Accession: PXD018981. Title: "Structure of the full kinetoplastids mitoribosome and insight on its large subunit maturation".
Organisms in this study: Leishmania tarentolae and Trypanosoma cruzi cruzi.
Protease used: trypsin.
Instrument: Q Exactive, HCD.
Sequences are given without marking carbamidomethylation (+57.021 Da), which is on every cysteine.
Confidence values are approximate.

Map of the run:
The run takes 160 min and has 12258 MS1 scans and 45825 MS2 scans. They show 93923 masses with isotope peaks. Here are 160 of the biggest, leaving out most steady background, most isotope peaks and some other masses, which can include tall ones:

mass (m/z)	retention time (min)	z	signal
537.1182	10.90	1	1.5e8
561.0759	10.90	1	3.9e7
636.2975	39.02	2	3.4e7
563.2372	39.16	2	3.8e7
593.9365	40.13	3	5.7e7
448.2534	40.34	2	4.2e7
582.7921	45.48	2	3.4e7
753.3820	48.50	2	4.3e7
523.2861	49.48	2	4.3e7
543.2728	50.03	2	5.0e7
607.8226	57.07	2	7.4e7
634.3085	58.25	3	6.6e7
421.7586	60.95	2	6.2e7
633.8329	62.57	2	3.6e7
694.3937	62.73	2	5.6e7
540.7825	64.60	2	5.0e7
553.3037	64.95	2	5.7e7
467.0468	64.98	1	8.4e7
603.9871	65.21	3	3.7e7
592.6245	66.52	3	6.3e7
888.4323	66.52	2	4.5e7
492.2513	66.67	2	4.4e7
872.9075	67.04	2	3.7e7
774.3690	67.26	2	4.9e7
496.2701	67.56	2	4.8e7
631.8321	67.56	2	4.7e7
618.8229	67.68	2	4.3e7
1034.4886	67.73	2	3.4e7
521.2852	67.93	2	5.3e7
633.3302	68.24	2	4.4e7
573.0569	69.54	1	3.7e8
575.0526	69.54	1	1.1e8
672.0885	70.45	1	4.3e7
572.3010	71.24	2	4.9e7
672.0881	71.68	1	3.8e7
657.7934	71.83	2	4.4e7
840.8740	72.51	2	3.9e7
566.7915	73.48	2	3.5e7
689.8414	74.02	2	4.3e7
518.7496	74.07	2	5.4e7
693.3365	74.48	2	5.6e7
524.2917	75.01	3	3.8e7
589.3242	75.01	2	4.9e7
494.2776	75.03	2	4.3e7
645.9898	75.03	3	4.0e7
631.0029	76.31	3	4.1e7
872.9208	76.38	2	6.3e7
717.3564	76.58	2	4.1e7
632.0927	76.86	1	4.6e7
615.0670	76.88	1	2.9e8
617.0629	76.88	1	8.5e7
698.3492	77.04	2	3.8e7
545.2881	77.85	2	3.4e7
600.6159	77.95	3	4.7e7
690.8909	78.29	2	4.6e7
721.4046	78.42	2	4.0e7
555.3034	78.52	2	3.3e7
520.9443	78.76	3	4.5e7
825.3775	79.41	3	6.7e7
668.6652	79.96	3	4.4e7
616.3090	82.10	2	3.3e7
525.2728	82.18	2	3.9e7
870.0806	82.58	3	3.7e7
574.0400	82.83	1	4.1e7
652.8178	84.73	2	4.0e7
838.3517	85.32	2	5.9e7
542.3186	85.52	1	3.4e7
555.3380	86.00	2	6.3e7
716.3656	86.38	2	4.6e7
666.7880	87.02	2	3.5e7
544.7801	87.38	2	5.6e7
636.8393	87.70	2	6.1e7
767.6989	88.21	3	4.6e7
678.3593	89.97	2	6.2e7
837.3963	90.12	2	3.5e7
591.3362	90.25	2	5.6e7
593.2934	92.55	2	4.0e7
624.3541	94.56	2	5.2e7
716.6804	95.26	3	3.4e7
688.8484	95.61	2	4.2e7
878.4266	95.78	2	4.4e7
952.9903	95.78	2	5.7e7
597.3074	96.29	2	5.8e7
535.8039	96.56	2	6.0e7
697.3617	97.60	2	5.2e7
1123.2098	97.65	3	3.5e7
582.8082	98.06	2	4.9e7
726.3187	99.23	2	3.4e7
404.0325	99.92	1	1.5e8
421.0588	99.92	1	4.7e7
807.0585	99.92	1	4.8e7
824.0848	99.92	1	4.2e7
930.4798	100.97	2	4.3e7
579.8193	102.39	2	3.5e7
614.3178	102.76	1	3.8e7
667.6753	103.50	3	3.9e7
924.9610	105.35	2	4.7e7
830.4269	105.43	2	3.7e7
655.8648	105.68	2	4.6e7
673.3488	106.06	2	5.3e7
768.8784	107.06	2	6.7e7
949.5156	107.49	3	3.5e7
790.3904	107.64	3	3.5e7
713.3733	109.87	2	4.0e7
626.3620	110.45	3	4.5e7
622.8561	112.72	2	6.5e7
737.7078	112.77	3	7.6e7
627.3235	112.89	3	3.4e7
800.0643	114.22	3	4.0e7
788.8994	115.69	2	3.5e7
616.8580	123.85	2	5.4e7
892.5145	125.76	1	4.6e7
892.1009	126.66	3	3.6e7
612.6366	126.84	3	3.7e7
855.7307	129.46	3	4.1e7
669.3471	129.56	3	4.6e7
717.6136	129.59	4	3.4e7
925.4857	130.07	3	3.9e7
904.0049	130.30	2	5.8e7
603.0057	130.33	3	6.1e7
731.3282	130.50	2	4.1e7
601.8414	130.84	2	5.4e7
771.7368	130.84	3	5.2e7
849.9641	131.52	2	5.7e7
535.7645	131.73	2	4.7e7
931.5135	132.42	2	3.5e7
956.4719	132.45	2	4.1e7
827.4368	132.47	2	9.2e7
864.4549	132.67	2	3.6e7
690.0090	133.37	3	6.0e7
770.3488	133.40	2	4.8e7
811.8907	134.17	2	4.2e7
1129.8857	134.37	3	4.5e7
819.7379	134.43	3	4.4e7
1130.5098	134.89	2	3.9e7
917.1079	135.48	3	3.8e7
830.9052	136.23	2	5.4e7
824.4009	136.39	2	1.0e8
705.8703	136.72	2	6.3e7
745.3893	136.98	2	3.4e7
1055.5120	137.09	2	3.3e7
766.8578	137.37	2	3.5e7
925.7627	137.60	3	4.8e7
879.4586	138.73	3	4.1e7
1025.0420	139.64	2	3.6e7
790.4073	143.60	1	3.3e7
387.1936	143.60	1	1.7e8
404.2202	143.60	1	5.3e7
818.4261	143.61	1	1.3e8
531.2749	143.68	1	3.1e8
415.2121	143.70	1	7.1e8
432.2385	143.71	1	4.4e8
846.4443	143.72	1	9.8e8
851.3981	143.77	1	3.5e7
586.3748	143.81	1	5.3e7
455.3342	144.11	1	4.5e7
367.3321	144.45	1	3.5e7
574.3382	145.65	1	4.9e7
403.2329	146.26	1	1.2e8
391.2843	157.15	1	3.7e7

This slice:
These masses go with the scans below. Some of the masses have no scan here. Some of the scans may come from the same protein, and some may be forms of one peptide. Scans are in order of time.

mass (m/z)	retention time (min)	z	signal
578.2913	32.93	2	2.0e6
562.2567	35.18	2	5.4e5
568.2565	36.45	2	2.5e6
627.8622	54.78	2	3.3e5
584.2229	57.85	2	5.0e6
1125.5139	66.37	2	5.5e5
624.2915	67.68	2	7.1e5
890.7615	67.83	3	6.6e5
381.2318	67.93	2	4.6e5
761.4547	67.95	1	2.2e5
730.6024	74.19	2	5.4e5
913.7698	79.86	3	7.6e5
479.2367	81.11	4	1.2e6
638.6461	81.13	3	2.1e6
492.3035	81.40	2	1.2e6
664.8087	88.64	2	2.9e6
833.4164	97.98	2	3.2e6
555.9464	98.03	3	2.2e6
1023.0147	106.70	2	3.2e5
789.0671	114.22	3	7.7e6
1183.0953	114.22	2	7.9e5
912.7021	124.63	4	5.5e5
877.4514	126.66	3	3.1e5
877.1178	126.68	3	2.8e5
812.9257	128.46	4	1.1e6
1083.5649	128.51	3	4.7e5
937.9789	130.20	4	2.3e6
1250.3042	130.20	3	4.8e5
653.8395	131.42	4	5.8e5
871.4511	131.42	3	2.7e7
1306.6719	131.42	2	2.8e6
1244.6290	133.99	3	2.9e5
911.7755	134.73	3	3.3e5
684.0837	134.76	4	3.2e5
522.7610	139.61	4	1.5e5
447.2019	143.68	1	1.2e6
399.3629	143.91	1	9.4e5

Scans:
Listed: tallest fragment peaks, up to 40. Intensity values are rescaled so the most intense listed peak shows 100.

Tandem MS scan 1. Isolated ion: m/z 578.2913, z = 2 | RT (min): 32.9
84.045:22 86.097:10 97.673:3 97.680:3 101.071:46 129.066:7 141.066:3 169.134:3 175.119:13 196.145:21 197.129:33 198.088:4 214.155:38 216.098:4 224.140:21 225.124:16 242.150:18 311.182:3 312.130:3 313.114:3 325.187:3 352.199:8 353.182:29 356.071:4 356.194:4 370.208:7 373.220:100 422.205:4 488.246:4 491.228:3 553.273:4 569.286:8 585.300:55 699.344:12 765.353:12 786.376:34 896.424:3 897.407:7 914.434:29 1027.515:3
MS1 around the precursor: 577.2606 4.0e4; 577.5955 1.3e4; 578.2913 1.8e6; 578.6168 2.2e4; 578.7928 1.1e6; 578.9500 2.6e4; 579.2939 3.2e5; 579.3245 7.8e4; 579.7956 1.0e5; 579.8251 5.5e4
Peak assignments: {"175.12": "y1", "373.22": "y3", "488.25": "y4", "585.30": "y5", "699.34": "y6", "786.38": "y7", "914.43": "y8", "1027.52": "y9", "242.15": "b2", "370.21": "b3", "356.19": "y3-NH3", "896.42": "y8-H2O", "897.41": "y8-NH3", "224.14": "b2-H2O", "225.12": "b2-NH3", "352.20": "b3-H2O", "353.18": "b3-NH3", "553.27": "b5-H2O", "765.35": "b7-H2O", "101.07": "a1", "214.16": "a2", "569.29": "parent-H2O^2+", "198.09": "QS-H2O internal", "216.10": "QS internal", "84.05": "immonium Q-NH3", "86.10": "immonium L/I"}
Candidates: {"QLQSNPDPTR": 0.99}
From: ADP-ribosylglycohydrolase (LtaPh_2826700, A0A640KKD3)

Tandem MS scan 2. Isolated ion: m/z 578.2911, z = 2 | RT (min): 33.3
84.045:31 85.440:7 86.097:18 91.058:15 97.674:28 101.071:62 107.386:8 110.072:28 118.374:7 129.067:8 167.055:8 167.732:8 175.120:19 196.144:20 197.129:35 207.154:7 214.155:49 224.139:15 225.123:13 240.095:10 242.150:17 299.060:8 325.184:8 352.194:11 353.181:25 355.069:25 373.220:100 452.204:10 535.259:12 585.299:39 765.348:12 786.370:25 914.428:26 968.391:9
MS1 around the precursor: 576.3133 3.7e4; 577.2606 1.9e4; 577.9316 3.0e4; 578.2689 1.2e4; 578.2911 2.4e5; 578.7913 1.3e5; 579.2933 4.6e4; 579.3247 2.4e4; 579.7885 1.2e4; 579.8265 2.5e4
The same precursor as scan 1 and at about the same time. The peaks in common include that scan's b2, y1, y3, y5, y7 and y8.
Peak assignments: {"175.12": "y1", "373.22": "y3", "585.30": "y5", "786.37": "y7", "914.43": "y8", "242.15": "b2", "224.14": "b2-H2O", "225.12": "b2-NH3", "352.19": "b3-H2O", "353.18": "b3-NH3", "765.35": "b7-H2O", "101.07": "a1", "214.16": "a2", "84.05": "immonium Q-NH3", "86.10": "immonium L/I"}
Candidates: {"QLQSNPDPTR": 0.99}
From: ADP-ribosylglycohydrolase (LtaPh_2826700, A0A640KKD3)

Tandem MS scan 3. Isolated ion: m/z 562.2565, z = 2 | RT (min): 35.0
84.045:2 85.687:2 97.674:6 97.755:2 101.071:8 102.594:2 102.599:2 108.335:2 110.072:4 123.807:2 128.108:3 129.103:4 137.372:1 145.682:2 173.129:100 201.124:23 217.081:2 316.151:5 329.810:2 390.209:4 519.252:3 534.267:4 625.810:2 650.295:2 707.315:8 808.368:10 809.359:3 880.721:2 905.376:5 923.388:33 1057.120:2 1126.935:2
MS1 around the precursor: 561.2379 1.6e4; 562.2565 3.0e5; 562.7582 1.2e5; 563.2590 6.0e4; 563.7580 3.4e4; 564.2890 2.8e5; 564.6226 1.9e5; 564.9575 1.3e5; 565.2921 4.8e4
Peak assignments: {"390.21": "y3", "519.25": "y4", "650.30": "y5", "707.32": "y6", "808.37": "y7", "923.39": "y8", "201.12": "b2", "316.15": "b3", "217.08": "y2-NH3", "905.38": "y8-H2O", "173.13": "a2", "84.05": "immonium E-H2O"}
Candidates: {"TVDTGMERNT": 0.99}
From: LIM zinc-binding domain-containing protein (LtaPh_1911800, A0A640KE94)

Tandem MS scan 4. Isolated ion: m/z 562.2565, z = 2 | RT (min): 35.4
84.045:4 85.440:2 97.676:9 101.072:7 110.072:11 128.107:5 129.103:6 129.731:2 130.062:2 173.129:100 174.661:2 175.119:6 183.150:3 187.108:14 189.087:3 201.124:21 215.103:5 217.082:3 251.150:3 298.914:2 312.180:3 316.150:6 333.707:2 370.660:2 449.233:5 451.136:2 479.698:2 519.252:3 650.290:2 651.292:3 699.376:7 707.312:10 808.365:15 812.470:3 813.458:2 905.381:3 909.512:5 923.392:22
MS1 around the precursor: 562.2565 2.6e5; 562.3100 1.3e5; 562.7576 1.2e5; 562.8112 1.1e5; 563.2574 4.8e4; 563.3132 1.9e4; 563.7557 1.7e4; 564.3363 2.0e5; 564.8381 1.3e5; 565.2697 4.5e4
Same precursor as scan 3 and at about the same time. Recurring here: that scan's b2, b3, y4, y5, y6, y7 and y8.
Peak assignments: {"519.25": "y4", "650.29": "y5", "707.31": "y6", "808.37": "y7", "923.39": "y8", "201.12": "b2", "316.15": "b3", "217.08": "y2-NH3", "905.38": "y8-H2O", "173.13": "a2", "187.11": "VD-CO internal", "215.10": "VD internal", "84.05": "immonium E-H2O"}
Candidates: {"TVDTGMERNT": 0.99}
From: LIM zinc-binding domain-containing protein (LtaPh_1911800, A0A640KE94)

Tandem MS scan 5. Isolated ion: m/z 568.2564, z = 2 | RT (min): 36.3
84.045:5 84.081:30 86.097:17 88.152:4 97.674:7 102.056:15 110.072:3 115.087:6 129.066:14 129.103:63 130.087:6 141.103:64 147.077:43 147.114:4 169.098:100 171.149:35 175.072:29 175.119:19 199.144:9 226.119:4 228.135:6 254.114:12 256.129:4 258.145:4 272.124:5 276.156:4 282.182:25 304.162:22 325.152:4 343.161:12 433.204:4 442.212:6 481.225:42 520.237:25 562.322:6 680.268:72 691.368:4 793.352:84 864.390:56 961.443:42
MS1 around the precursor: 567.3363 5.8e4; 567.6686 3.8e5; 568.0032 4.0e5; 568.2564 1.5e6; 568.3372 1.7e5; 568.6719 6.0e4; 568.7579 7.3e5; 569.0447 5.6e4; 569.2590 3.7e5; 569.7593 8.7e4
Peak assignments: {"175.12": "y1", "304.16": "y2", "433.20": "y3", "520.24": "y4", "680.27": "y5", "793.35": "y6", "864.39": "y7", "961.44": "y8", "481.23": "y8^2+", "175.07": "b2", "272.12": "b3", "343.16": "b4", "254.11": "b3-H2O", "325.15": "b4-H2O", "147.08": "a2", "141.10": "PA-CO internal", "169.10": "PA internal", "256.13": "SPA internal", "282.18": "PAL internal", "442.21": "PALC internal", "84.05": "immonium E-H2O", "86.10": "immonium L/I", "102.06": "immonium E"}
Candidates: {"SSPALCSEER": 0.99}
From: ADP-ribosylglycohydrolase (LtaPh_2826700, A0A640KKD3)

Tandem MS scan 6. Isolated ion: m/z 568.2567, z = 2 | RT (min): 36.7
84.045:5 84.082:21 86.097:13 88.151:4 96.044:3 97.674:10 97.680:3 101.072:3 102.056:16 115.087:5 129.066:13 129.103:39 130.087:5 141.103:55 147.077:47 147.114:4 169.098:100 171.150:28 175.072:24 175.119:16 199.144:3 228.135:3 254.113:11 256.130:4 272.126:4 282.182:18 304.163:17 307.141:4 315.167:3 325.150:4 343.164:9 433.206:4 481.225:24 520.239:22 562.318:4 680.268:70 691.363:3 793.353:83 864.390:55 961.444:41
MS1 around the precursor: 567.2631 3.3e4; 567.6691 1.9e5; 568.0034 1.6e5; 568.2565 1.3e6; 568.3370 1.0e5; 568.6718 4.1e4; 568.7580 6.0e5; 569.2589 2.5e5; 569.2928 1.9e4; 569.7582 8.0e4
Same precursor as scan 5 and at about the same time. Recurring here: that scan's y2, y3, y4, y5, y6, y7, y8 and y8^2+.
Peak assignments: {"175.12": "y1", "304.16": "y2", "433.21": "y3", "520.24": "y4", "680.27": "y5", "793.35": "y6", "864.39": "y7", "961.44": "y8", "481.23": "y8^2+", "175.07": "b2", "272.13": "b3", "343.16": "b4", "254.11": "b3-H2O", "325.15": "b4-H2O", "147.08": "a2", "315.17": "a4", "141.10": "PA-CO internal", "169.10": "PA internal", "256.13": "SPA internal", "282.18": "PAL internal", "84.05": "immonium E-H2O", "86.10": "immonium L/I", "102.06": "immonium E"}
Candidates: {"SSPALCSEER": 0.99}
From: ADP-ribosylglycohydrolase (LtaPh_2826700, A0A640KKD3)

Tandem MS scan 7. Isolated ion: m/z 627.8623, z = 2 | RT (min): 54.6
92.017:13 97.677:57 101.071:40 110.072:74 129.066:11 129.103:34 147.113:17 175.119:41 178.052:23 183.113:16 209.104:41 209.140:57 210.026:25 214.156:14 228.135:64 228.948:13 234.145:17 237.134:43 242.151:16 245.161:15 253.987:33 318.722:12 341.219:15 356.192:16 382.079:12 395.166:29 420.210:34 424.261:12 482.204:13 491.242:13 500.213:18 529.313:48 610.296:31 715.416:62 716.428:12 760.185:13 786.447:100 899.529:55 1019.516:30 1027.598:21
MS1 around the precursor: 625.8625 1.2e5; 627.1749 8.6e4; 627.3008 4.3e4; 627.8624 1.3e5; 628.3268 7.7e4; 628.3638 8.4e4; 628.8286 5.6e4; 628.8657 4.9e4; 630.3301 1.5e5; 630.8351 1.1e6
Peak assignments: {"175.12": "y1", "529.31": "y4", "715.42": "y6", "786.45": "y7", "899.53": "y8", "1027.60": "y9", "129.07": "b2", "228.14": "b3", "356.19": "b4", "101.07": "a2", "341.22": "VQL internal"}
Candidates: {"GAVQLASVPKER": 0.99}
From: Spliced leader RNA PSE-promoter transcription factor, putative (LtaPh_2605600, A0A640KP19)

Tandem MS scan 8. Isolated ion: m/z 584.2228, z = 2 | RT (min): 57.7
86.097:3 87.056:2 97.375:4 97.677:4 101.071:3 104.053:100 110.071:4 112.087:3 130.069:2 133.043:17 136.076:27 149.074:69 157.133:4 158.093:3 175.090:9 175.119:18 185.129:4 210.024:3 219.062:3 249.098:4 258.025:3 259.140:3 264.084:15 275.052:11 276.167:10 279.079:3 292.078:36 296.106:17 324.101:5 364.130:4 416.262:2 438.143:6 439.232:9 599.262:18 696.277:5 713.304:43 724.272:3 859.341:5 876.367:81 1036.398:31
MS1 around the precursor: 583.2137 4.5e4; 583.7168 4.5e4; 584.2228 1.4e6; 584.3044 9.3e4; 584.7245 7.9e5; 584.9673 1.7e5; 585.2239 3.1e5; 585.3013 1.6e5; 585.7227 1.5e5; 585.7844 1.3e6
Peak assignments: {"175.12": "y1", "276.17": "y2", "439.23": "y3", "599.26": "y4", "713.30": "y5", "876.37": "y6", "1036.40": "y7", "292.08": "b2", "158.09": "y1-NH3", "259.14": "y2-NH3", "696.28": "y5-NH3", "859.34": "y6-NH3", "264.08": "a2", "296.11": "CY-CO internal", "324.10": "CY internal", "438.14": "CYN internal", "87.06": "immonium N", "104.05": "immonium M", "112.09": "immonium R-NH3", "133.04": "immonium C(cam)", "136.08": "immonium Y"}
Candidates: {"MCYNCYTR": 0.99}
From: LIM zinc-binding domain-containing protein (LtaPh_1911800, A0A640KE94)

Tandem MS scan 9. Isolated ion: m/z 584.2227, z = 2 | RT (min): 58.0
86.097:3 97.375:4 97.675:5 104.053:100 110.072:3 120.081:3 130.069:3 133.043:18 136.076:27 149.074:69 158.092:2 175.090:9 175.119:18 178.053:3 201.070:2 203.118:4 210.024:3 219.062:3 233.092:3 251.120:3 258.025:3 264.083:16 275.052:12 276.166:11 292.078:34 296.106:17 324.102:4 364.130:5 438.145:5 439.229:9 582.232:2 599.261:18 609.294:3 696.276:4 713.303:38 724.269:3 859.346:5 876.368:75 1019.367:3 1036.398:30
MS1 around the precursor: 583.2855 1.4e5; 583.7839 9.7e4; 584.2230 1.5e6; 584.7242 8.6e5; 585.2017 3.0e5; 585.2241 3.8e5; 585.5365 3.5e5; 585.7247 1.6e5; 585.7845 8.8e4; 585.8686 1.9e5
The same precursor as scan 8 and at about the same time. The peaks in common include that scan's b2, y1, y2, y3, y4, y5, y6 and y7.
Peak assignments: {"175.12": "y1", "276.17": "y2", "439.23": "y3", "599.26": "y4", "713.30": "y5", "876.37": "y6", "1036.40": "y7", "292.08": "b2", "158.09": "y1-NH3", "582.23": "y4-NH3", "696.28": "y5-NH3", "859.35": "y6-NH3", "1019.37": "y7-NH3", "264.08": "a2", "296.11": "CY-CO internal", "324.10": "CY internal", "438.15": "CYN internal", "104.05": "immonium M", "133.04": "immonium C(cam)", "136.08": "immonium Y"}
Candidates: {"MCYNCYTR": 0.99}
From: LIM zinc-binding domain-containing protein (LtaPh_1911800, A0A640KE94)

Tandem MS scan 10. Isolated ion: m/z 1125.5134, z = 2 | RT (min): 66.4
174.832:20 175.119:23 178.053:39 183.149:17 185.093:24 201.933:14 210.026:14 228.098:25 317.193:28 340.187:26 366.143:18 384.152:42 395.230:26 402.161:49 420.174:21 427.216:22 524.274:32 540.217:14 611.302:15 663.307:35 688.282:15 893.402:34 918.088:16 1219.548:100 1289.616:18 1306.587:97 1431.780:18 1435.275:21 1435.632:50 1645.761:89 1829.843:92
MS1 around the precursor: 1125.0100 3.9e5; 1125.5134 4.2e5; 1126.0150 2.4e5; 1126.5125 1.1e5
Peak assignments: {"175.12": "y1", "317.19": "y3", "663.31": "y7", "893.40": "y9", "1219.55": "y12", "1306.59": "y13", "1435.63": "y14", "1645.76": "y16", "1829.84": "y18", "420.17": "b5", "402.16": "b5-H2O", "185.09": "PS internal", "340.19": "PLE internal", "395.23": "PSPL internal", "427.22": "SPLE internal", "524.27": "PSPLE internal", "611.30": "PSPLES internal"}
Candidates: {"SSSSAPSPLESPTQTEGSSDAAR picked at isotope +1": 0.90}
From: Spliced leader RNA PSE-promoter transcription factor, putative (LtaPh_2605600, A0A640KP19)

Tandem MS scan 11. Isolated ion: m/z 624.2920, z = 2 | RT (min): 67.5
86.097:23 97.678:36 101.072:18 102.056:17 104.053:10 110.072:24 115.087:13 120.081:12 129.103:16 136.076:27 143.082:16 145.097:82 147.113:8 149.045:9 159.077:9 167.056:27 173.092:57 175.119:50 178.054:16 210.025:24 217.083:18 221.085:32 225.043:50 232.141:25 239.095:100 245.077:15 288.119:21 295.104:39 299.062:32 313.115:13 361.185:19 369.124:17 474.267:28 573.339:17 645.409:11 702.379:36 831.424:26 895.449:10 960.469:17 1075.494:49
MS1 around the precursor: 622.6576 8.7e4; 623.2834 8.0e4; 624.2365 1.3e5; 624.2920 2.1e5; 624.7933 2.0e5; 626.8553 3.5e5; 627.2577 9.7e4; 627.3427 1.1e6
Peak assignments: {"175.12": "y1", "232.14": "y2", "361.19": "y3", "474.27": "y4", "573.34": "y5", "702.38": "y6", "831.42": "y7", "960.47": "y8", "1075.49": "y9", "173.09": "b2", "288.12": "b3", "145.10": "a2", "217.08": "DE-CO internal", "245.08": "DE internal", "86.10": "immonium L/I", "102.06": "immonium E"}
Candidates: {"TADEEEVLEGR": 0.99}
From: Spliced leader RNA PSE-promoter transcription factor, putative (LtaPh_2605600, A0A640KP19)

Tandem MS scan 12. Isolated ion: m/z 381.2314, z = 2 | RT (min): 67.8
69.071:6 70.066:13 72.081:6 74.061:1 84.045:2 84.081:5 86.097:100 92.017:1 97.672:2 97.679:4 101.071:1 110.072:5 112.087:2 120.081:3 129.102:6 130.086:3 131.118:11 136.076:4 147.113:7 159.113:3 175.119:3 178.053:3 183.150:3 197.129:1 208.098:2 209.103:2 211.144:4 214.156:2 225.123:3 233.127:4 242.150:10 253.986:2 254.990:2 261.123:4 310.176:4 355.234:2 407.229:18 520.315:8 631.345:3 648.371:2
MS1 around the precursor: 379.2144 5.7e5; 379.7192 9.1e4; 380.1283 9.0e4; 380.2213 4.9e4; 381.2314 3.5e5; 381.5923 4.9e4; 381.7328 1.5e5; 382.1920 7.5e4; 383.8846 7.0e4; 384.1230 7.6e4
Peak assignments: {"147.11": "y1", "310.18": "y2", "407.23": "y3", "520.32": "y4", "242.15": "b3", "355.23": "b4", "129.10": "y1-H2O", "130.09": "y1-NH3", "101.07": "a2", "214.16": "a3", "183.15": "LP-CO internal", "211.14": "LP internal", "233.13": "PY-CO internal", "261.12": "PY internal", "70.07": "immonium P", "84.08": "immonium K-NH3", "86.10": "immonium L/I", "136.08": "immonium Y"}
Candidates: {"AGLLPYK": 0.98}
From: Putative mitochondrial RNA binding protein (C3747_81g27, A0A2V2WLN7, Trypanosoma cruzi)

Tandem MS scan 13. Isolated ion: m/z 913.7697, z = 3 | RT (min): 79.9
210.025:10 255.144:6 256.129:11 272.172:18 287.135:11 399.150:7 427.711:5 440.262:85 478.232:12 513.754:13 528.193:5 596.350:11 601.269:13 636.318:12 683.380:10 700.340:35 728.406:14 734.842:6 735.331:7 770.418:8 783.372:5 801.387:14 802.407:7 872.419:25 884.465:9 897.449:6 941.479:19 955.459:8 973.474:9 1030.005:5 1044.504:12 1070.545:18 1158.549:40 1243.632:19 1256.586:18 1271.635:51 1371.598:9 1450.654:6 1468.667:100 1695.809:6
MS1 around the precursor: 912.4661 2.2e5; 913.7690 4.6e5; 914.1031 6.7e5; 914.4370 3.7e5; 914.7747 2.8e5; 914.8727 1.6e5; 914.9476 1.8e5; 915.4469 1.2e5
Peak assignments: {"272.17": "y2", "440.26": "y4", "596.35": "y6", "683.38": "y7", "770.42": "y8", "884.47": "y9", "941.48": "y10", "1256.59": "y13", "1371.60": "y14", "1468.67": "y15", "734.84": "y15^2+", "1695.81": "y17", "601.27": "b6", "700.34": "b7", "801.39": "b8", "872.42": "b9", "973.47": "b10", "1044.50": "b11", "1158.55": "b12", "1271.64": "b13", "636.32": "b13^2+", "255.14": "y2-NH3", "1450.65": "y15-H2O", "783.37": "b8-H2O", "427.71": "b9-H2O^2+", "955.46": "b10-H2O", "478.23": "b10-H2O^2+", "513.75": "b11-H2O^2+", "1243.63": "a13", "287.14": "TAN internal", "399.15": "PDGE internal", "528.19": "PDGEE internal"}
Candidates: {"RGNDSAVTATANLPDGEEGNSSGVPAPR": 0.99}
From: Spliced leader RNA PSE-promoter transcription factor, putative (LtaPh_2605600, A0A640KP19)

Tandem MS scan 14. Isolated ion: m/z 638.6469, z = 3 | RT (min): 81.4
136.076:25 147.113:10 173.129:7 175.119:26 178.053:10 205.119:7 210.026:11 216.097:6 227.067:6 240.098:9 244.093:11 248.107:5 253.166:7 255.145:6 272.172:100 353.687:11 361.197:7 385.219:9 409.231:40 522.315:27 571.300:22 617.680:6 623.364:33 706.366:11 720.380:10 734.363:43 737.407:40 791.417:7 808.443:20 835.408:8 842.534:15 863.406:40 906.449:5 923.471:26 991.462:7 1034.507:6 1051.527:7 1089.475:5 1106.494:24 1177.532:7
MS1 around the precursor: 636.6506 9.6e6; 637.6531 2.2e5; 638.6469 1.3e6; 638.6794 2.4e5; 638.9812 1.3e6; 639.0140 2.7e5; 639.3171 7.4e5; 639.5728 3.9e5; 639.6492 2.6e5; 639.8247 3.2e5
Peak assignments: {"175.12": "y1", "272.17": "y2", "409.23": "y3", "205.12": "y3^2+", "522.32": "y4", "623.36": "y5", "737.41": "y6", "808.44": "y7", "923.47": "y8", "1051.53": "y9", "385.22": "b3", "571.30": "b4", "734.36": "b5", "863.41": "b6", "991.46": "b7", "1106.49": "b8", "1177.53": "b9", "255.15": "y2-NH3", "720.38": "y6-NH3", "791.42": "y7-NH3", "906.45": "y8-NH3", "1034.51": "y9-NH3", "253.17": "b2-NH3", "1089.48": "b8-NH3", "706.37": "a5", "835.41": "a6", "216.10": "NT internal", "244.09": "QD internal", "136.08": "immonium Y"}
Candidates: {"LRDWYEQDANTLHPR": 0.90}
From: Uncharacterized protein (LtaPh_0305800, A0A640K7D3)

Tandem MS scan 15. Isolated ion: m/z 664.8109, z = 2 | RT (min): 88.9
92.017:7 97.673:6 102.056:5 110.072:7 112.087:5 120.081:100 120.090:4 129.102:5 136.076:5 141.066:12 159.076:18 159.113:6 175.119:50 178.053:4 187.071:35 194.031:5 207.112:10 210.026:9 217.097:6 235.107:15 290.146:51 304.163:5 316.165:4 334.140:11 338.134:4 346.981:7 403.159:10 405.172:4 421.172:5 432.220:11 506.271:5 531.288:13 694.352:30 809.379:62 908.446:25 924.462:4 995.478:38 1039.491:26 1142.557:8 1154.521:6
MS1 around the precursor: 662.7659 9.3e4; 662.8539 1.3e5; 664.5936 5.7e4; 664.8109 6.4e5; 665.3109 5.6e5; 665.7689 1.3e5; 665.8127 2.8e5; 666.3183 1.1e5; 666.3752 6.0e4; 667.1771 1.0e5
Peak assignments: {"175.12": "y1", "304.16": "y2", "432.22": "y3", "531.29": "y4", "694.35": "y5", "809.38": "y6", "908.45": "y7", "995.48": "y8", "1142.56": "y9", "187.07": "b2", "334.14": "b3", "421.17": "b4", "403.16": "b4-H2O", "159.08": "a2", "207.11": "FS-CO internal", "217.10": "FS-H2O internal", "235.11": "FS internal", "102.06": "immonium E", "112.09": "immonium R-NH3", "120.08": "immonium F", "136.08": "immonium Y"}
Candidates: {"GEFSVDYVQER": 0.99}
From: ADP-ribosylglycohydrolase (LtaPh_2826700, A0A640KKD3)

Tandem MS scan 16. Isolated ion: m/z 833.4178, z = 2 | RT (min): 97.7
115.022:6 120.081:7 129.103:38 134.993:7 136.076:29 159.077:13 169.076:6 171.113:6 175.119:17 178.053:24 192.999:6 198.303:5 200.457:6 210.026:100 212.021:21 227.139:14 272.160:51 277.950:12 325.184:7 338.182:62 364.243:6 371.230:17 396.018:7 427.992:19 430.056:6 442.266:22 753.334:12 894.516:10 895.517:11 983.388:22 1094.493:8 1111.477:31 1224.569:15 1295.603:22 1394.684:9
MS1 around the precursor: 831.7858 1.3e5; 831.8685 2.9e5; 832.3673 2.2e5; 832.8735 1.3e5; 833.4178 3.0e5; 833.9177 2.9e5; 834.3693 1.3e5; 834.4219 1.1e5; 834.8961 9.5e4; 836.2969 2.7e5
Peak assignments: {"175.12": "y1", "338.18": "y2", "753.33": "y5", "983.39": "y7", "1111.48": "y8", "1224.57": "y9", "1295.60": "y10", "1394.68": "y11", "159.08": "b2", "272.16": "b3", "371.23": "b4", "442.27": "b5", "171.11": "VA internal", "136.08": "immonium Y"}
Candidates: {"SALVAIKDDNWDYR": 0.99}
From: LIM zinc-binding domain-containing protein (LtaPh_1911800, A0A640KE94)

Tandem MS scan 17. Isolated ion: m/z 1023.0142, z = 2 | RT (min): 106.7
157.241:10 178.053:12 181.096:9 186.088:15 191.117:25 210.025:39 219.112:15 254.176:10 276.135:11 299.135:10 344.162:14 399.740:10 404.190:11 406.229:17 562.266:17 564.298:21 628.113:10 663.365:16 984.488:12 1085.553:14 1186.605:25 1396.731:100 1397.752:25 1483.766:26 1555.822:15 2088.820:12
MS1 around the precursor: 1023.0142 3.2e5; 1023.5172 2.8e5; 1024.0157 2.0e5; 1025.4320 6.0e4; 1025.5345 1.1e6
Peak assignments: {"406.23": "y4", "564.30": "y6", "663.37": "y7", "984.49": "y10", "1085.55": "y11", "1186.61": "y12", "1396.73": "y14", "1483.77": "y15", "219.11": "b2", "404.19": "b4", "562.27": "b6", "191.12": "a2", "186.09": "QG internal", "276.14": "FQ internal"}
Candidates: {"AFQGSASPLTTSSFVSATASK": 0.98}
From: Spliced leader RNA PSE-promoter transcription factor, putative (LtaPh_2605600, A0A640KP19)

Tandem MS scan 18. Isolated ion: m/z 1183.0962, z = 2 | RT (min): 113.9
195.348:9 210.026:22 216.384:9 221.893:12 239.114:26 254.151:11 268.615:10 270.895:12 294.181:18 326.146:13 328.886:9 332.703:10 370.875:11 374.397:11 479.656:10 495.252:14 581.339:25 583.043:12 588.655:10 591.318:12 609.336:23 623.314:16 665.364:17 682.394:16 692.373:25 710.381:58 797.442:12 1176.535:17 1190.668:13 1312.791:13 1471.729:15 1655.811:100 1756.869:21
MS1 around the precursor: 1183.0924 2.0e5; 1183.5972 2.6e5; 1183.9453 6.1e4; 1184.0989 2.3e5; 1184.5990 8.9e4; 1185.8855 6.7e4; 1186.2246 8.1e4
Peak assignments: {"294.18": "y2", "495.25": "y4", "623.31": "y5", "1176.54": "y9", "1471.73": "y12", "1655.81": "y14", "1756.87": "y15", "609.34": "b6", "710.38": "b7", "254.15": "b3-H2O", "591.32": "b6-H2O", "692.37": "b7-H2O", "581.34": "a6", "239.11": "HT internal", "326.15": "SHT internal"}
Candidates: {"VTALSHTPSPVVENFYQNSFK": 0.90}
From: ADP-ribosylglycohydrolase (LtaPh_2826700, A0A640KKD3)

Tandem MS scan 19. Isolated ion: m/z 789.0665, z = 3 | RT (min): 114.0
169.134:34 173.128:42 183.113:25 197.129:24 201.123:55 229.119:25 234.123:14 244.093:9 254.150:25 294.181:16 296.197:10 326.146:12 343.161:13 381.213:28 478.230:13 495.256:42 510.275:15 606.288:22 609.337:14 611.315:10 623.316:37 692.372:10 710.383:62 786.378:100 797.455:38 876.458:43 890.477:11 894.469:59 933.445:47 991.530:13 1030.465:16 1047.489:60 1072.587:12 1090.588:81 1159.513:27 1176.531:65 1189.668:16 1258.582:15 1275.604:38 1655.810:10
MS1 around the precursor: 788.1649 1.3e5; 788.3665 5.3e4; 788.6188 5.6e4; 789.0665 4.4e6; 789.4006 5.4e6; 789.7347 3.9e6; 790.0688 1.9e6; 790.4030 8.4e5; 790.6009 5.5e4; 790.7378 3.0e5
Same neutral mass as scan 18, at another charge and at about the same time. Shared peaks include scan 18's b6, b7, y2, y4, y5, y9 and y14.
Peak assignments: {"294.18": "y2", "381.21": "y3", "495.26": "y4", "623.32": "y5", "786.38": "y6", "933.45": "y7", "1047.49": "y8", "1176.53": "y9", "1275.60": "y10", "1655.81": "y14", "201.12": "b2", "609.34": "b6", "710.38": "b7", "894.47": "b9", "991.53": "b10", "1090.59": "b11", "1189.67": "b12", "478.23": "y4-NH3", "606.29": "y5-NH3", "1030.47": "y8-NH3", "1159.51": "y9-NH3", "1258.58": "y10-NH3", "183.11": "b2-H2O", "254.15": "b3-H2O", "692.37": "b7-H2O", "876.46": "b9-H2O", "1072.59": "b11-H2O", "173.13": "a2", "169.13": "PV-CO internal", "197.13": "PV internal", "229.12": "VE internal", "244.09": "EN internal", "296.20": "PVV internal", "326.15": "SHT internal", "343.16": "VEN internal"}
Candidates: {"VTALSHTPSPVVENFYQNSFK": 0.99}
From: ADP-ribosylglycohydrolase (LtaPh_2826700, A0A640KKD3)

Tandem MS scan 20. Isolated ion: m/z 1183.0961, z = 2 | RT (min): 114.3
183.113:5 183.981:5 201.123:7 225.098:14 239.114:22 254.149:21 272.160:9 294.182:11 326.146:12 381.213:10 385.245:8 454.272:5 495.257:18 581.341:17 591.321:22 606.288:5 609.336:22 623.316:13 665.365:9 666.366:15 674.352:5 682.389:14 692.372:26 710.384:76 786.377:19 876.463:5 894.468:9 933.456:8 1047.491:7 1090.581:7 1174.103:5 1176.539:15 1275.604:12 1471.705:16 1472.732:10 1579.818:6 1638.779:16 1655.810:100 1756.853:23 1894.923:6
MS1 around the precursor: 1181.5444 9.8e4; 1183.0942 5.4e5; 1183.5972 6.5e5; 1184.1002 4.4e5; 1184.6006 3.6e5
Same neutral mass as scan 19, in a different charge state and at about the same time. Recurring here: that scan's y4, y5, y6, y7, y8, y9, y10 and y14.
Peak assignments: {"294.18": "y2", "381.21": "y3", "495.26": "y4", "623.32": "y5", "786.38": "y6", "933.46": "y7", "1047.49": "y8", "1176.54": "y9", "1275.60": "y10", "1655.81": "y14", "1756.85": "y15", "201.12": "b2", "272.16": "b3", "385.25": "b4", "609.34": "b6", "710.38": "b7", "894.47": "b9", "1090.58": "b11", "1579.82": "b15", "606.29": "y5-NH3", "1638.78": "y14-NH3", "183.11": "b2-H2O", "254.15": "b3-H2O", "454.27": "b5-H2O", "591.32": "b6-H2O", "692.37": "b7-H2O", "876.46": "b9-H2O", "581.34": "a6", "682.39": "a7", "225.10": "SH internal", "239.11": "HT internal", "326.15": "SHT internal"}
Candidates: {"VTALSHTPSPVVENFYQNSFK": 0.99}
From: ADP-ribosylglycohydrolase (LtaPh_2826700, A0A640KKD3)

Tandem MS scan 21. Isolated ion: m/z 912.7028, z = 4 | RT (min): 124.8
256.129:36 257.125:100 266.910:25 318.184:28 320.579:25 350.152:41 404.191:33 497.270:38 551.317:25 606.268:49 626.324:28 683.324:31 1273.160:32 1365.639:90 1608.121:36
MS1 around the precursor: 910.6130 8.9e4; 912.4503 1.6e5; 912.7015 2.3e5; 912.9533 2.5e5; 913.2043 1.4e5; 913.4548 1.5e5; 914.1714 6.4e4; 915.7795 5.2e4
Peak assignments: {"1365.64": "y13", "683.32": "y13^2+", "257.13": "b3", "404.19": "b4", "606.27": "b6", "256.13": "PGT internal", "350.15": "AFM internal", "497.27": "PGTAAV internal"}
Candidates: {"NAAFMAVPGTAAVFPEHVQPFVPSKSATSAETCAR picked at isotope +1": 0.60}
From: ADP-ribosylglycohydrolase (LtaPh_2826700, A0A640KKD3), if the peptide is right

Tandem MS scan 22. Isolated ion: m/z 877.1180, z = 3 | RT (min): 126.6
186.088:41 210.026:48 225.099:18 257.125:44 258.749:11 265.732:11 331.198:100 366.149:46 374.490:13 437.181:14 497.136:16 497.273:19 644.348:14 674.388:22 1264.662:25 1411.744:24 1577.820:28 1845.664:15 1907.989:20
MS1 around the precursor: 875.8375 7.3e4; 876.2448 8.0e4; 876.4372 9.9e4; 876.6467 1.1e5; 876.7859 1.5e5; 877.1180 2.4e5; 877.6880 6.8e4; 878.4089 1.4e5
Peak assignments: {"331.20": "y3", "674.39": "y6", "1264.66": "y11", "1411.74": "y12", "1907.99": "y18", "186.09": "b2", "257.13": "b3", "366.15": "AFM[Oxidation] internal", "497.27": "PGTAAV internal"}
Candidates: {"NAAFM[Oxidation]AVPGTAAVFPEHVQPFVPSK picked at isotope +1": 0.90}
From: ADP-ribosylglycohydrolase (LtaPh_2826700, A0A640KKD3)

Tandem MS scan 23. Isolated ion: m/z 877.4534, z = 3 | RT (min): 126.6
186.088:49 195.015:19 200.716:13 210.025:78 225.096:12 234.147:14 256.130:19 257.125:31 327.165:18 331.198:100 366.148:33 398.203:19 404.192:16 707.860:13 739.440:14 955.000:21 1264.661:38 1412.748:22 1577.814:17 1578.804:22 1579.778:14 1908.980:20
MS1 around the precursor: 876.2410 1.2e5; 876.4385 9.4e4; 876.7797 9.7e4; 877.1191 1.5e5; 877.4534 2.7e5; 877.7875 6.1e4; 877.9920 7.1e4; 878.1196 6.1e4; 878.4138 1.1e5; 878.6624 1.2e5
Peak assignments: {"234.15": "y2", "331.20": "y3", "1264.66": "y11", "186.09": "b2", "257.13": "b3", "404.19": "b4", "256.13": "PGT internal", "327.17": "PGTA internal", "366.15": "AFM[Oxidation] internal", "398.20": "PGTAA internal"}
Candidates: {"NAAFM[Oxidation]AVPGTAAVFPEHVQPFVPSK picked at isotope +2": 0.85}
From: ADP-ribosylglycohydrolase (LtaPh_2826700, A0A640KKD3)

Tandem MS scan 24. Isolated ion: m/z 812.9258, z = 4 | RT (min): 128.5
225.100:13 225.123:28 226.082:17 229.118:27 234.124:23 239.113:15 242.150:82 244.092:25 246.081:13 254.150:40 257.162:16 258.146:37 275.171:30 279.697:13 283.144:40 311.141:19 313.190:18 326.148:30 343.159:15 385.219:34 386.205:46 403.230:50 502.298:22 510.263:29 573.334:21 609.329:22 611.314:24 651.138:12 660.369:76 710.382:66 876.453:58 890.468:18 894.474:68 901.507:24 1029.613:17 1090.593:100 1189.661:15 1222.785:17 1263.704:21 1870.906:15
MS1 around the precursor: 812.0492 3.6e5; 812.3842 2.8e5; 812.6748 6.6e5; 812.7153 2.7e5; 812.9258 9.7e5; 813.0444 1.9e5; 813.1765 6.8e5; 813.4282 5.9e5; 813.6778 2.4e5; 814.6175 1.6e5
Peak assignments: {"275.17": "y2", "403.23": "y3", "502.30": "y4", "573.33": "y5", "660.37": "y6", "901.51": "y8", "1029.61": "y9", "1263.70": "y11", "609.33": "b6", "710.38": "b7", "894.47": "b9", "1090.59": "b11", "1189.66": "b12", "1870.91": "b17", "257.16": "y2-H2O", "258.15": "y2-NH3", "385.22": "y3-H2O", "386.21": "y3-NH3", "254.15": "b3-H2O", "876.45": "b9-H2O", "225.10": "SH internal", "226.08": "EN-H2O internal", "229.12": "VE internal", "239.11": "HT internal", "242.15": "QL internal", "244.09": "EN internal", "283.14": "FY-CO internal", "311.14": "FY internal", "326.15": "SHT internal", "343.16": "VEN internal"}
Candidates: {"VTALSHTPSPVVENFYQNSFKQLSAVQQK picked at isotope +1": 0.98}
From: ADP-ribosylglycohydrolase (LtaPh_2826700, A0A640KKD3)

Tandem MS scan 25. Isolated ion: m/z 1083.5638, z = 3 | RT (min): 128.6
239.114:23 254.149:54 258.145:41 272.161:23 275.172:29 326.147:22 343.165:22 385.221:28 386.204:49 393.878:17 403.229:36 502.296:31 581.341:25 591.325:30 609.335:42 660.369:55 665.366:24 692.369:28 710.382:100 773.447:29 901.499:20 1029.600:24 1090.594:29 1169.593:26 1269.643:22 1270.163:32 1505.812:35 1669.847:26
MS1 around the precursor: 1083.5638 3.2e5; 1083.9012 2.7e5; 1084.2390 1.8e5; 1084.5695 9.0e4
Peak assignments: {"275.17": "y2", "403.23": "y3", "502.30": "y4", "660.37": "y6", "773.45": "y7", "901.50": "y8", "1029.60": "y9", "1505.81": "y13", "1269.64": "y22^2+", "272.16": "b3", "609.34": "b6", "710.38": "b7", "1090.59": "b11", "258.15": "y2-NH3", "385.22": "y3-H2O", "386.20": "y3-NH3", "254.15": "b3-H2O", "591.33": "b6-H2O", "692.37": "b7-H2O", "581.34": "a6", "239.11": "HT internal", "326.15": "SHT internal"}
Candidates: {"VTALSHTPSPVVENFYQNSFKQLSAVQQK picked at isotope +1": 0.85}
From: ADP-ribosylglycohydrolase (LtaPh_2826700, A0A640KKD3)

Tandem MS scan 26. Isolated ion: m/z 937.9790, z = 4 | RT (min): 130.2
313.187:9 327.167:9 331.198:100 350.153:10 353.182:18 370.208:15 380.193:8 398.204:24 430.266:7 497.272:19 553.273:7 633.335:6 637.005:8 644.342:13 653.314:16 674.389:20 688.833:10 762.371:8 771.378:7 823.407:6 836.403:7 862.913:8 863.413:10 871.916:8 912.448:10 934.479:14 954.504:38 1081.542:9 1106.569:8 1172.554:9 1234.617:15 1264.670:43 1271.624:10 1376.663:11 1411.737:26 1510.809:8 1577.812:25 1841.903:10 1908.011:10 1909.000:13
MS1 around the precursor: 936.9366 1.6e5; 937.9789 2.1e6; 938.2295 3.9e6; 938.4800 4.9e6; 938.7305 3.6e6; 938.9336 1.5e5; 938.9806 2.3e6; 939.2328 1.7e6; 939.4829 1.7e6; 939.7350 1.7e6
Peak assignments: {"331.20": "y3", "430.27": "y4", "674.39": "y6", "1264.67": "y11", "1411.74": "y12", "1510.81": "y13", "1908.01": "y18", "954.50": "y18^2+", "370.21": "b3", "836.40": "b15^2+", "871.92": "b16^2+", "1841.90": "b17", "313.19": "y3-H2O", "353.18": "b3-NH3", "553.27": "b5-H2O", "653.31": "b12-NH3^2+", "1376.66": "b13-NH3", "688.83": "b13-NH3^2+", "762.37": "b14-NH3^2+", "862.91": "b16-H2O^2+", "863.41": "b16-NH3^2+", "912.45": "b17-H2O^2+", "1234.62": "b24-NH3^2+", "327.17": "PGTA internal", "350.15": "AFM internal", "398.20": "PGTAA internal", "497.27": "PGTAAV internal", "1909.00": "y18 isotope"}
Candidates: {"QLQSNPDPTRNAAFMAVPGTAAVFPEHVQPFVPSK": 0.90}
From: ADP-ribosylglycohydrolase (LtaPh_2826700, A0A640KKD3)

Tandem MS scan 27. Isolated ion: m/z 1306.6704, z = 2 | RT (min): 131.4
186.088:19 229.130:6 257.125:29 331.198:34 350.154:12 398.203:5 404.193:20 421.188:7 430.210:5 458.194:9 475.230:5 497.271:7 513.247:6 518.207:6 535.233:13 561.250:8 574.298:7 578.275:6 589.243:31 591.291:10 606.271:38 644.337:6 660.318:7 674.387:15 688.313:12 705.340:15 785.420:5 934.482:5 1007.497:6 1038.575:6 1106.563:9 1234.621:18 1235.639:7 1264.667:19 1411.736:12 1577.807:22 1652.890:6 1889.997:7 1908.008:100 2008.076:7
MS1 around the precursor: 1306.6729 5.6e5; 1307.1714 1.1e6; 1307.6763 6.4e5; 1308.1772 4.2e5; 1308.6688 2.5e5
Relative to scan 26, the neutral mass is about 1136.56 Da lighter. The peaks in common include scan 26's y3, y6, y11, y12 and y18. Shifted by that mass: scan 26's b17 to 705.34 (b7 here).
Peak assignments: {"331.20": "y3", "674.39": "y6", "1038.58": "y9", "1264.67": "y11", "1411.74": "y12", "1652.89": "y15", "1908.01": "y18", "186.09": "b2", "257.13": "b3", "404.19": "b4", "535.23": "b5", "606.27": "b6", "705.34": "b7", "785.42": "y7-NH3", "1890.00": "y18-H2O", "518.21": "b5-NH3", "589.24": "b6-NH3", "688.31": "b7-NH3", "229.13": "a3", "578.28": "a6", "350.15": "AFM internal", "398.20": "PGTAA internal", "421.19": "AAFM internal", "497.27": "PGTAAV internal", "591.29": "PEHVQ internal"}
Candidates: {"NAAFMAVPGTAAVFPEHVQPFVPSK": 0.99}
From: ADP-ribosylglycohydrolase (LtaPh_2826700, A0A640KKD3)

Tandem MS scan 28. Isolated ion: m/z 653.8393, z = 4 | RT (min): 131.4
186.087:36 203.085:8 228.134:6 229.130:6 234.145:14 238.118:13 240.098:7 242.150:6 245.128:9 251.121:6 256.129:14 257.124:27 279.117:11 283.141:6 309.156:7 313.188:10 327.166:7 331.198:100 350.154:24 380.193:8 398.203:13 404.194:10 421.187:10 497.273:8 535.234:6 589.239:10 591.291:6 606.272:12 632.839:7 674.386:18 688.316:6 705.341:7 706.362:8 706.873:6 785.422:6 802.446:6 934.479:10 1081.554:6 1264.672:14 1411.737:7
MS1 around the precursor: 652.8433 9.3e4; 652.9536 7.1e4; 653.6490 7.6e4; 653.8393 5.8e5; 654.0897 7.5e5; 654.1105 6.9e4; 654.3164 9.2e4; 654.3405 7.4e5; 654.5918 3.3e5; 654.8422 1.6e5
The same neutral mass as scan 27, at another charge and at about the same time. Shared peaks include that scan's b4, b5, b6, b7, y3, y6, y11 and y12.
Peak assignments: {"234.15": "y2", "331.20": "y3", "674.39": "y6", "802.45": "y7", "1264.67": "y11", "632.84": "y11^2+", "1411.74": "y12", "186.09": "b2", "257.12": "b3", "404.19": "b4", "535.23": "b5", "606.27": "b6", "705.34": "b7", "313.19": "y3-H2O", "785.42": "y7-NH3", "240.10": "b3-NH3", "589.24": "b6-NH3", "688.32": "b7-NH3", "229.13": "a3", "203.09": "MA internal", "228.13": "VQ internal", "238.12": "PGT-H2O internal", "242.15": "AAV internal", "245.13": "FP internal", "251.12": "FM-CO internal", "256.13": "PGT internal", "279.12": "FM internal", "327.17": "PGTA internal", "350.15": "AFM internal", "398.20": "PGTAA internal", "497.27": "PGTAAV internal", "591.29": "PEHVQ internal"}
Candidates: {"NAAFMAVPGTAAVFPEHVQPFVPSK": 0.99}
From: ADP-ribosylglycohydrolase (LtaPh_2826700, A0A640KKD3)

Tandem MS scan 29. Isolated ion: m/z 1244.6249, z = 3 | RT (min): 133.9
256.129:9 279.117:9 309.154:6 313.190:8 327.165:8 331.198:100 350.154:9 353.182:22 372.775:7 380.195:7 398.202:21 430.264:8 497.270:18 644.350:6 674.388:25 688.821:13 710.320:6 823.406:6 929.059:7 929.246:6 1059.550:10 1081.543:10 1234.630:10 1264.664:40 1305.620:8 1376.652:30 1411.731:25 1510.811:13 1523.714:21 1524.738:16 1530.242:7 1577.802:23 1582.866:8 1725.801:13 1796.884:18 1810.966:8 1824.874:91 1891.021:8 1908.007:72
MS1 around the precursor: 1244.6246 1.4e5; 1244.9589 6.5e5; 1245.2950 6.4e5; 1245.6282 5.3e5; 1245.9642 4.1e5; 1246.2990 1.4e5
Relative to scan 26, this peptide measures about 17.03 Da lighter. Shared peaks include that scan's y3, y4, y6, y11, y12, y13 and y18. Shifted by that mass: that scan's b3 to 353.18, b17 to 1824.87.
Peak assignments: {"331.20": "y3", "430.26": "y4", "674.39": "y6", "1264.66": "y11", "1411.73": "y12", "1510.81": "y13", "1810.97": "y17", "1908.01": "y18", "353.18": "b3", "1305.62": "b12", "1376.65": "b13", "688.82": "b13^2+", "1523.71": "b14", "1725.80": "b16", "1824.87": "b17", "313.19": "y3-H2O", "1796.88": "a17", "256.13": "PGT internal", "279.12": "FM internal", "327.17": "PGTA internal", "350.15": "AFM internal", "398.20": "PGTAA internal", "497.27": "PGTAAV internal"}
Candidates: {"[Gln->pyro-Glu]-QLQSNPDPTRNAAFMAVPGTAAVFPEHVQPFVPSK": 0.90}
From: ADP-ribosylglycohydrolase (LtaPh_2826700, A0A640KKD3)

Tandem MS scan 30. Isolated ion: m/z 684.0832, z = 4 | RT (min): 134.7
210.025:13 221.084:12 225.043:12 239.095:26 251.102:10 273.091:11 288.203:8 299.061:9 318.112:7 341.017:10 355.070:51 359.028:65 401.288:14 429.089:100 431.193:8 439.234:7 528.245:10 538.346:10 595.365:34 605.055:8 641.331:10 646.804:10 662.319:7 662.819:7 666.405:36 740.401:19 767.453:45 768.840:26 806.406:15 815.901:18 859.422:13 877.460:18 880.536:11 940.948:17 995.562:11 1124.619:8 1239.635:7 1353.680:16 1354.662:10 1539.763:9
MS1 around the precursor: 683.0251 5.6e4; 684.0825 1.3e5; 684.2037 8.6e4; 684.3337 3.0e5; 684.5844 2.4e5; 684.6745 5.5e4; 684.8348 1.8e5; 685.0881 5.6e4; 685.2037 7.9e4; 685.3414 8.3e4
Peak assignments: {"288.20": "y2", "401.29": "y3", "538.35": "y4", "595.37": "y5", "666.41": "y6", "767.45": "y7", "880.54": "y8", "995.56": "y9", "1239.64": "y11", "1353.68": "y12", "1539.76": "y13", "318.11": "b3", "431.19": "PAFD internal", "528.25": "PPAFD internal", "641.33": "PPAFDI internal"}
Candidates: {"DAMPPAFDIVHWNDEDITAGHLLR": 0.99}
From: Mitochondrial RNA binding protein 2 (LtaPh_0911500, A0A640KB38)

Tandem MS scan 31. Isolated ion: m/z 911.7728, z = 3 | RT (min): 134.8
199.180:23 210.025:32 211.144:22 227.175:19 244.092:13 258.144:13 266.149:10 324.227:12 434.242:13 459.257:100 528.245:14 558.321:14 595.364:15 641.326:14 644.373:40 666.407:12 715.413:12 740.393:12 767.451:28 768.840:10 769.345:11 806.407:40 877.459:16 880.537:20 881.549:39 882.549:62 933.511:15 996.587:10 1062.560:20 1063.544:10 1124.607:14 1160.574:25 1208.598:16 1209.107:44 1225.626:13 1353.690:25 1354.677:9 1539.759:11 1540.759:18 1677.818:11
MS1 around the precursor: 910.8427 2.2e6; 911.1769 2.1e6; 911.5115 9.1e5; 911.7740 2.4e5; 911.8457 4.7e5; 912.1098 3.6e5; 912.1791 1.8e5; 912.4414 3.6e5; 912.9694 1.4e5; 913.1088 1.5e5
Same neutral mass as scan 30, at another charge and at about the same time. The peaks in common include that scan's y5, y6, y7, y8, y12 and y13.
Peak assignments: {"595.36": "y5", "666.41": "y6", "767.45": "y7", "880.54": "y8", "1124.61": "y10", "1353.69": "y12", "1539.76": "y13", "1208.60": "y21^2+", "1209.11": "y21^2+ isotope", "1540.76": "y13 isotope"}
Candidates: {"DAMPPAFDIVHWNDEDITAGHLLR": 0.90}
From: Mitochondrial RNA binding protein 2 (LtaPh_0911500, A0A640KB38)
Probably mixed in: LLEDQYEFAAPLWTK (2+), giving b2 227.18, y3 434.24, y5 644.37, y6 715.41, y9 1062.56, y10 1225.63, b14 1677.82

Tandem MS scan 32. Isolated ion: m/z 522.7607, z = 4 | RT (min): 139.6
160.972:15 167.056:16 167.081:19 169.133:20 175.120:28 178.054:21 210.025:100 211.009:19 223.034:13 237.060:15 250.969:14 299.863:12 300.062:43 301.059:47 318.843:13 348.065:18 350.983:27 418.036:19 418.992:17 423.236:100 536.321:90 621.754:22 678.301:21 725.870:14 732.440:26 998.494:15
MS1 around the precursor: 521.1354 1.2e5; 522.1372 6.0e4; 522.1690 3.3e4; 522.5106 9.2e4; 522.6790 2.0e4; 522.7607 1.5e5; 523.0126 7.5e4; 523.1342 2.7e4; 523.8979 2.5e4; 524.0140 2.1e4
Peak assignments: no assignments
Candidates: no reliable match

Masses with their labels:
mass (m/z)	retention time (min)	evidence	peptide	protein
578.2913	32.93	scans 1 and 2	QLQSNPDPTR	ADP-ribosylglycohydrolase (A0A640KKD3)
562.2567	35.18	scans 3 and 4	TVDTGMERNT	LIM zinc-binding domain-containing protein (A0A640KE94)
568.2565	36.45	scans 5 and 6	SSPALCSEER	ADP-ribosylglycohydrolase (A0A640KKD3)
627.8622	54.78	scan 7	GAVQLASVPKER	Spliced leader RNA PSE-promoter transcription factor, putative (A0A640KP19)
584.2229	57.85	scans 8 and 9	MCYNCYTR	LIM zinc-binding domain-containing protein (A0A640KE94)
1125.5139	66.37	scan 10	SSSSAPSPLESPTQTEGSSDAAR picked at isotope +1	Spliced leader RNA PSE-promoter transcription factor, putative (A0A640KP19)
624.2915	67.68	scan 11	TADEEEVLEGR	Spliced leader RNA PSE-promoter transcription factor, putative (A0A640KP19)
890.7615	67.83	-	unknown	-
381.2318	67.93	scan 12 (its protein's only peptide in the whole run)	AGLLPYK	Putative mitochondrial RNA binding protein (A0A2V2WLN7) (rests on one peptide)
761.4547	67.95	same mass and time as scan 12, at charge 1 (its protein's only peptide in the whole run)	AGLLPYK	Putative mitochondrial RNA binding protein (A0A2V2WLN7) (rests on one peptide)
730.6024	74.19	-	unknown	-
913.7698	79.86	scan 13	RGNDSAVTATANLPDGEEGNSSGVPAPR	Spliced leader RNA PSE-promoter transcription factor, putative (A0A640KP19)
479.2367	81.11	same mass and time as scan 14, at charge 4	LRDWYEQDANTLHPR	Uncharacterized protein (A0A640K7D3)
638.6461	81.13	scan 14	LRDWYEQDANTLHPR	Uncharacterized protein (A0A640K7D3)
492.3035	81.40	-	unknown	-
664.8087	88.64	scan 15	GEFSVDYVQER	ADP-ribosylglycohydrolase (A0A640KKD3)
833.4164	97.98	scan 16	SALVAIKDDNWDYR	LIM zinc-binding domain-containing protein (A0A640KE94)
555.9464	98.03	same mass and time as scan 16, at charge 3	SALVAIKDDNWDYR	LIM zinc-binding domain-containing protein (A0A640KE94)
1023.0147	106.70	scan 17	AFQGSASPLTTSSFVSATASK	Spliced leader RNA PSE-promoter transcription factor, putative (A0A640KP19)
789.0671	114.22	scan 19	VTALSHTPSPVVENFYQNSFK	ADP-ribosylglycohydrolase (A0A640KKD3)
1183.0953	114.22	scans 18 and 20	VTALSHTPSPVVENFYQNSFK	ADP-ribosylglycohydrolase (A0A640KKD3)
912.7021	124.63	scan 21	NAAFMAVPGTAAVFPEHVQPFVPSKSATSAETCAR picked at isotope +1 (uncertain)	ADP-ribosylglycohydrolase (A0A640KKD3), if the peptide is right
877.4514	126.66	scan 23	NAAFM[Oxidation]AVPGTAAVFPEHVQPFVPSK picked at isotope +2	ADP-ribosylglycohydrolase (A0A640KKD3)
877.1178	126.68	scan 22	NAAFM[Oxidation]AVPGTAAVFPEHVQPFVPSK picked at isotope +1	ADP-ribosylglycohydrolase (A0A640KKD3)
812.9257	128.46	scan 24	VTALSHTPSPVVENFYQNSFKQLSAVQQK picked at isotope +1	ADP-ribosylglycohydrolase (A0A640KKD3)
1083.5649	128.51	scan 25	VTALSHTPSPVVENFYQNSFKQLSAVQQK picked at isotope +1	ADP-ribosylglycohydrolase (A0A640KKD3)
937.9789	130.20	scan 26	QLQSNPDPTRNAAFMAVPGTAAVFPEHVQPFVPSK	ADP-ribosylglycohydrolase (A0A640KKD3)
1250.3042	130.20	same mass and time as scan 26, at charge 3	QLQSNPDPTRNAAFMAVPGTAAVFPEHVQPFVPSK	ADP-ribosylglycohydrolase (A0A640KKD3)
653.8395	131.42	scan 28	NAAFMAVPGTAAVFPEHVQPFVPSK	ADP-ribosylglycohydrolase (A0A640KKD3)
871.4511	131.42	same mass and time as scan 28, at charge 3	NAAFMAVPGTAAVFPEHVQPFVPSK	ADP-ribosylglycohydrolase (A0A640KKD3)
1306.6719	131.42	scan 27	NAAFMAVPGTAAVFPEHVQPFVPSK	ADP-ribosylglycohydrolase (A0A640KKD3)
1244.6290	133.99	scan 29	[Gln->pyro-Glu]-QLQSNPDPTRNAAFMAVPGTAAVFPEHVQPFVPSK	ADP-ribosylglycohydrolase (A0A640KKD3)
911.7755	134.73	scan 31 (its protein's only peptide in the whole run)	DAMPPAFDIVHWNDEDITAGHLLR	Mitochondrial RNA binding protein 2 (A0A640KB38) (rests on one peptide)
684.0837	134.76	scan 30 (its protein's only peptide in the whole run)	DAMPPAFDIVHWNDEDITAGHLLR	Mitochondrial RNA binding protein 2 (A0A640KB38) (rests on one peptide)
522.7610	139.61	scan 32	unknown	-
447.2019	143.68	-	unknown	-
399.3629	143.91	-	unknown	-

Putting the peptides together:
- Scans 1, 2, 5, 6, 15, 18, 19, 20, 22, 23, 24, 25, 26, 27, 28 and 29: 7 peptides of ADP-ribosylglycohydrolase (LtaPh_2826700, A0A640KKD3). These scans cover residues 2-30, 99-108, 146-156 and 260-294 of its 420 residues. Scan 21 may belong here too.
- Scans 3, 4, 8, 9 and 16: 3 peptides of LIM zinc-binding domain-containing protein (LtaPh_1911800, A0A640KE94). These scans cover residues 137-168 of its 168 residues.
- Scans 7, 10, 11, 13 and 17: 5 peptides of Spliced leader RNA PSE-promoter transcription factor, putative (LtaPh_2605600, A0A640KP19). These scans cover residues 67-78, 168-188, 447-457 and 609-659 of its 671 residues.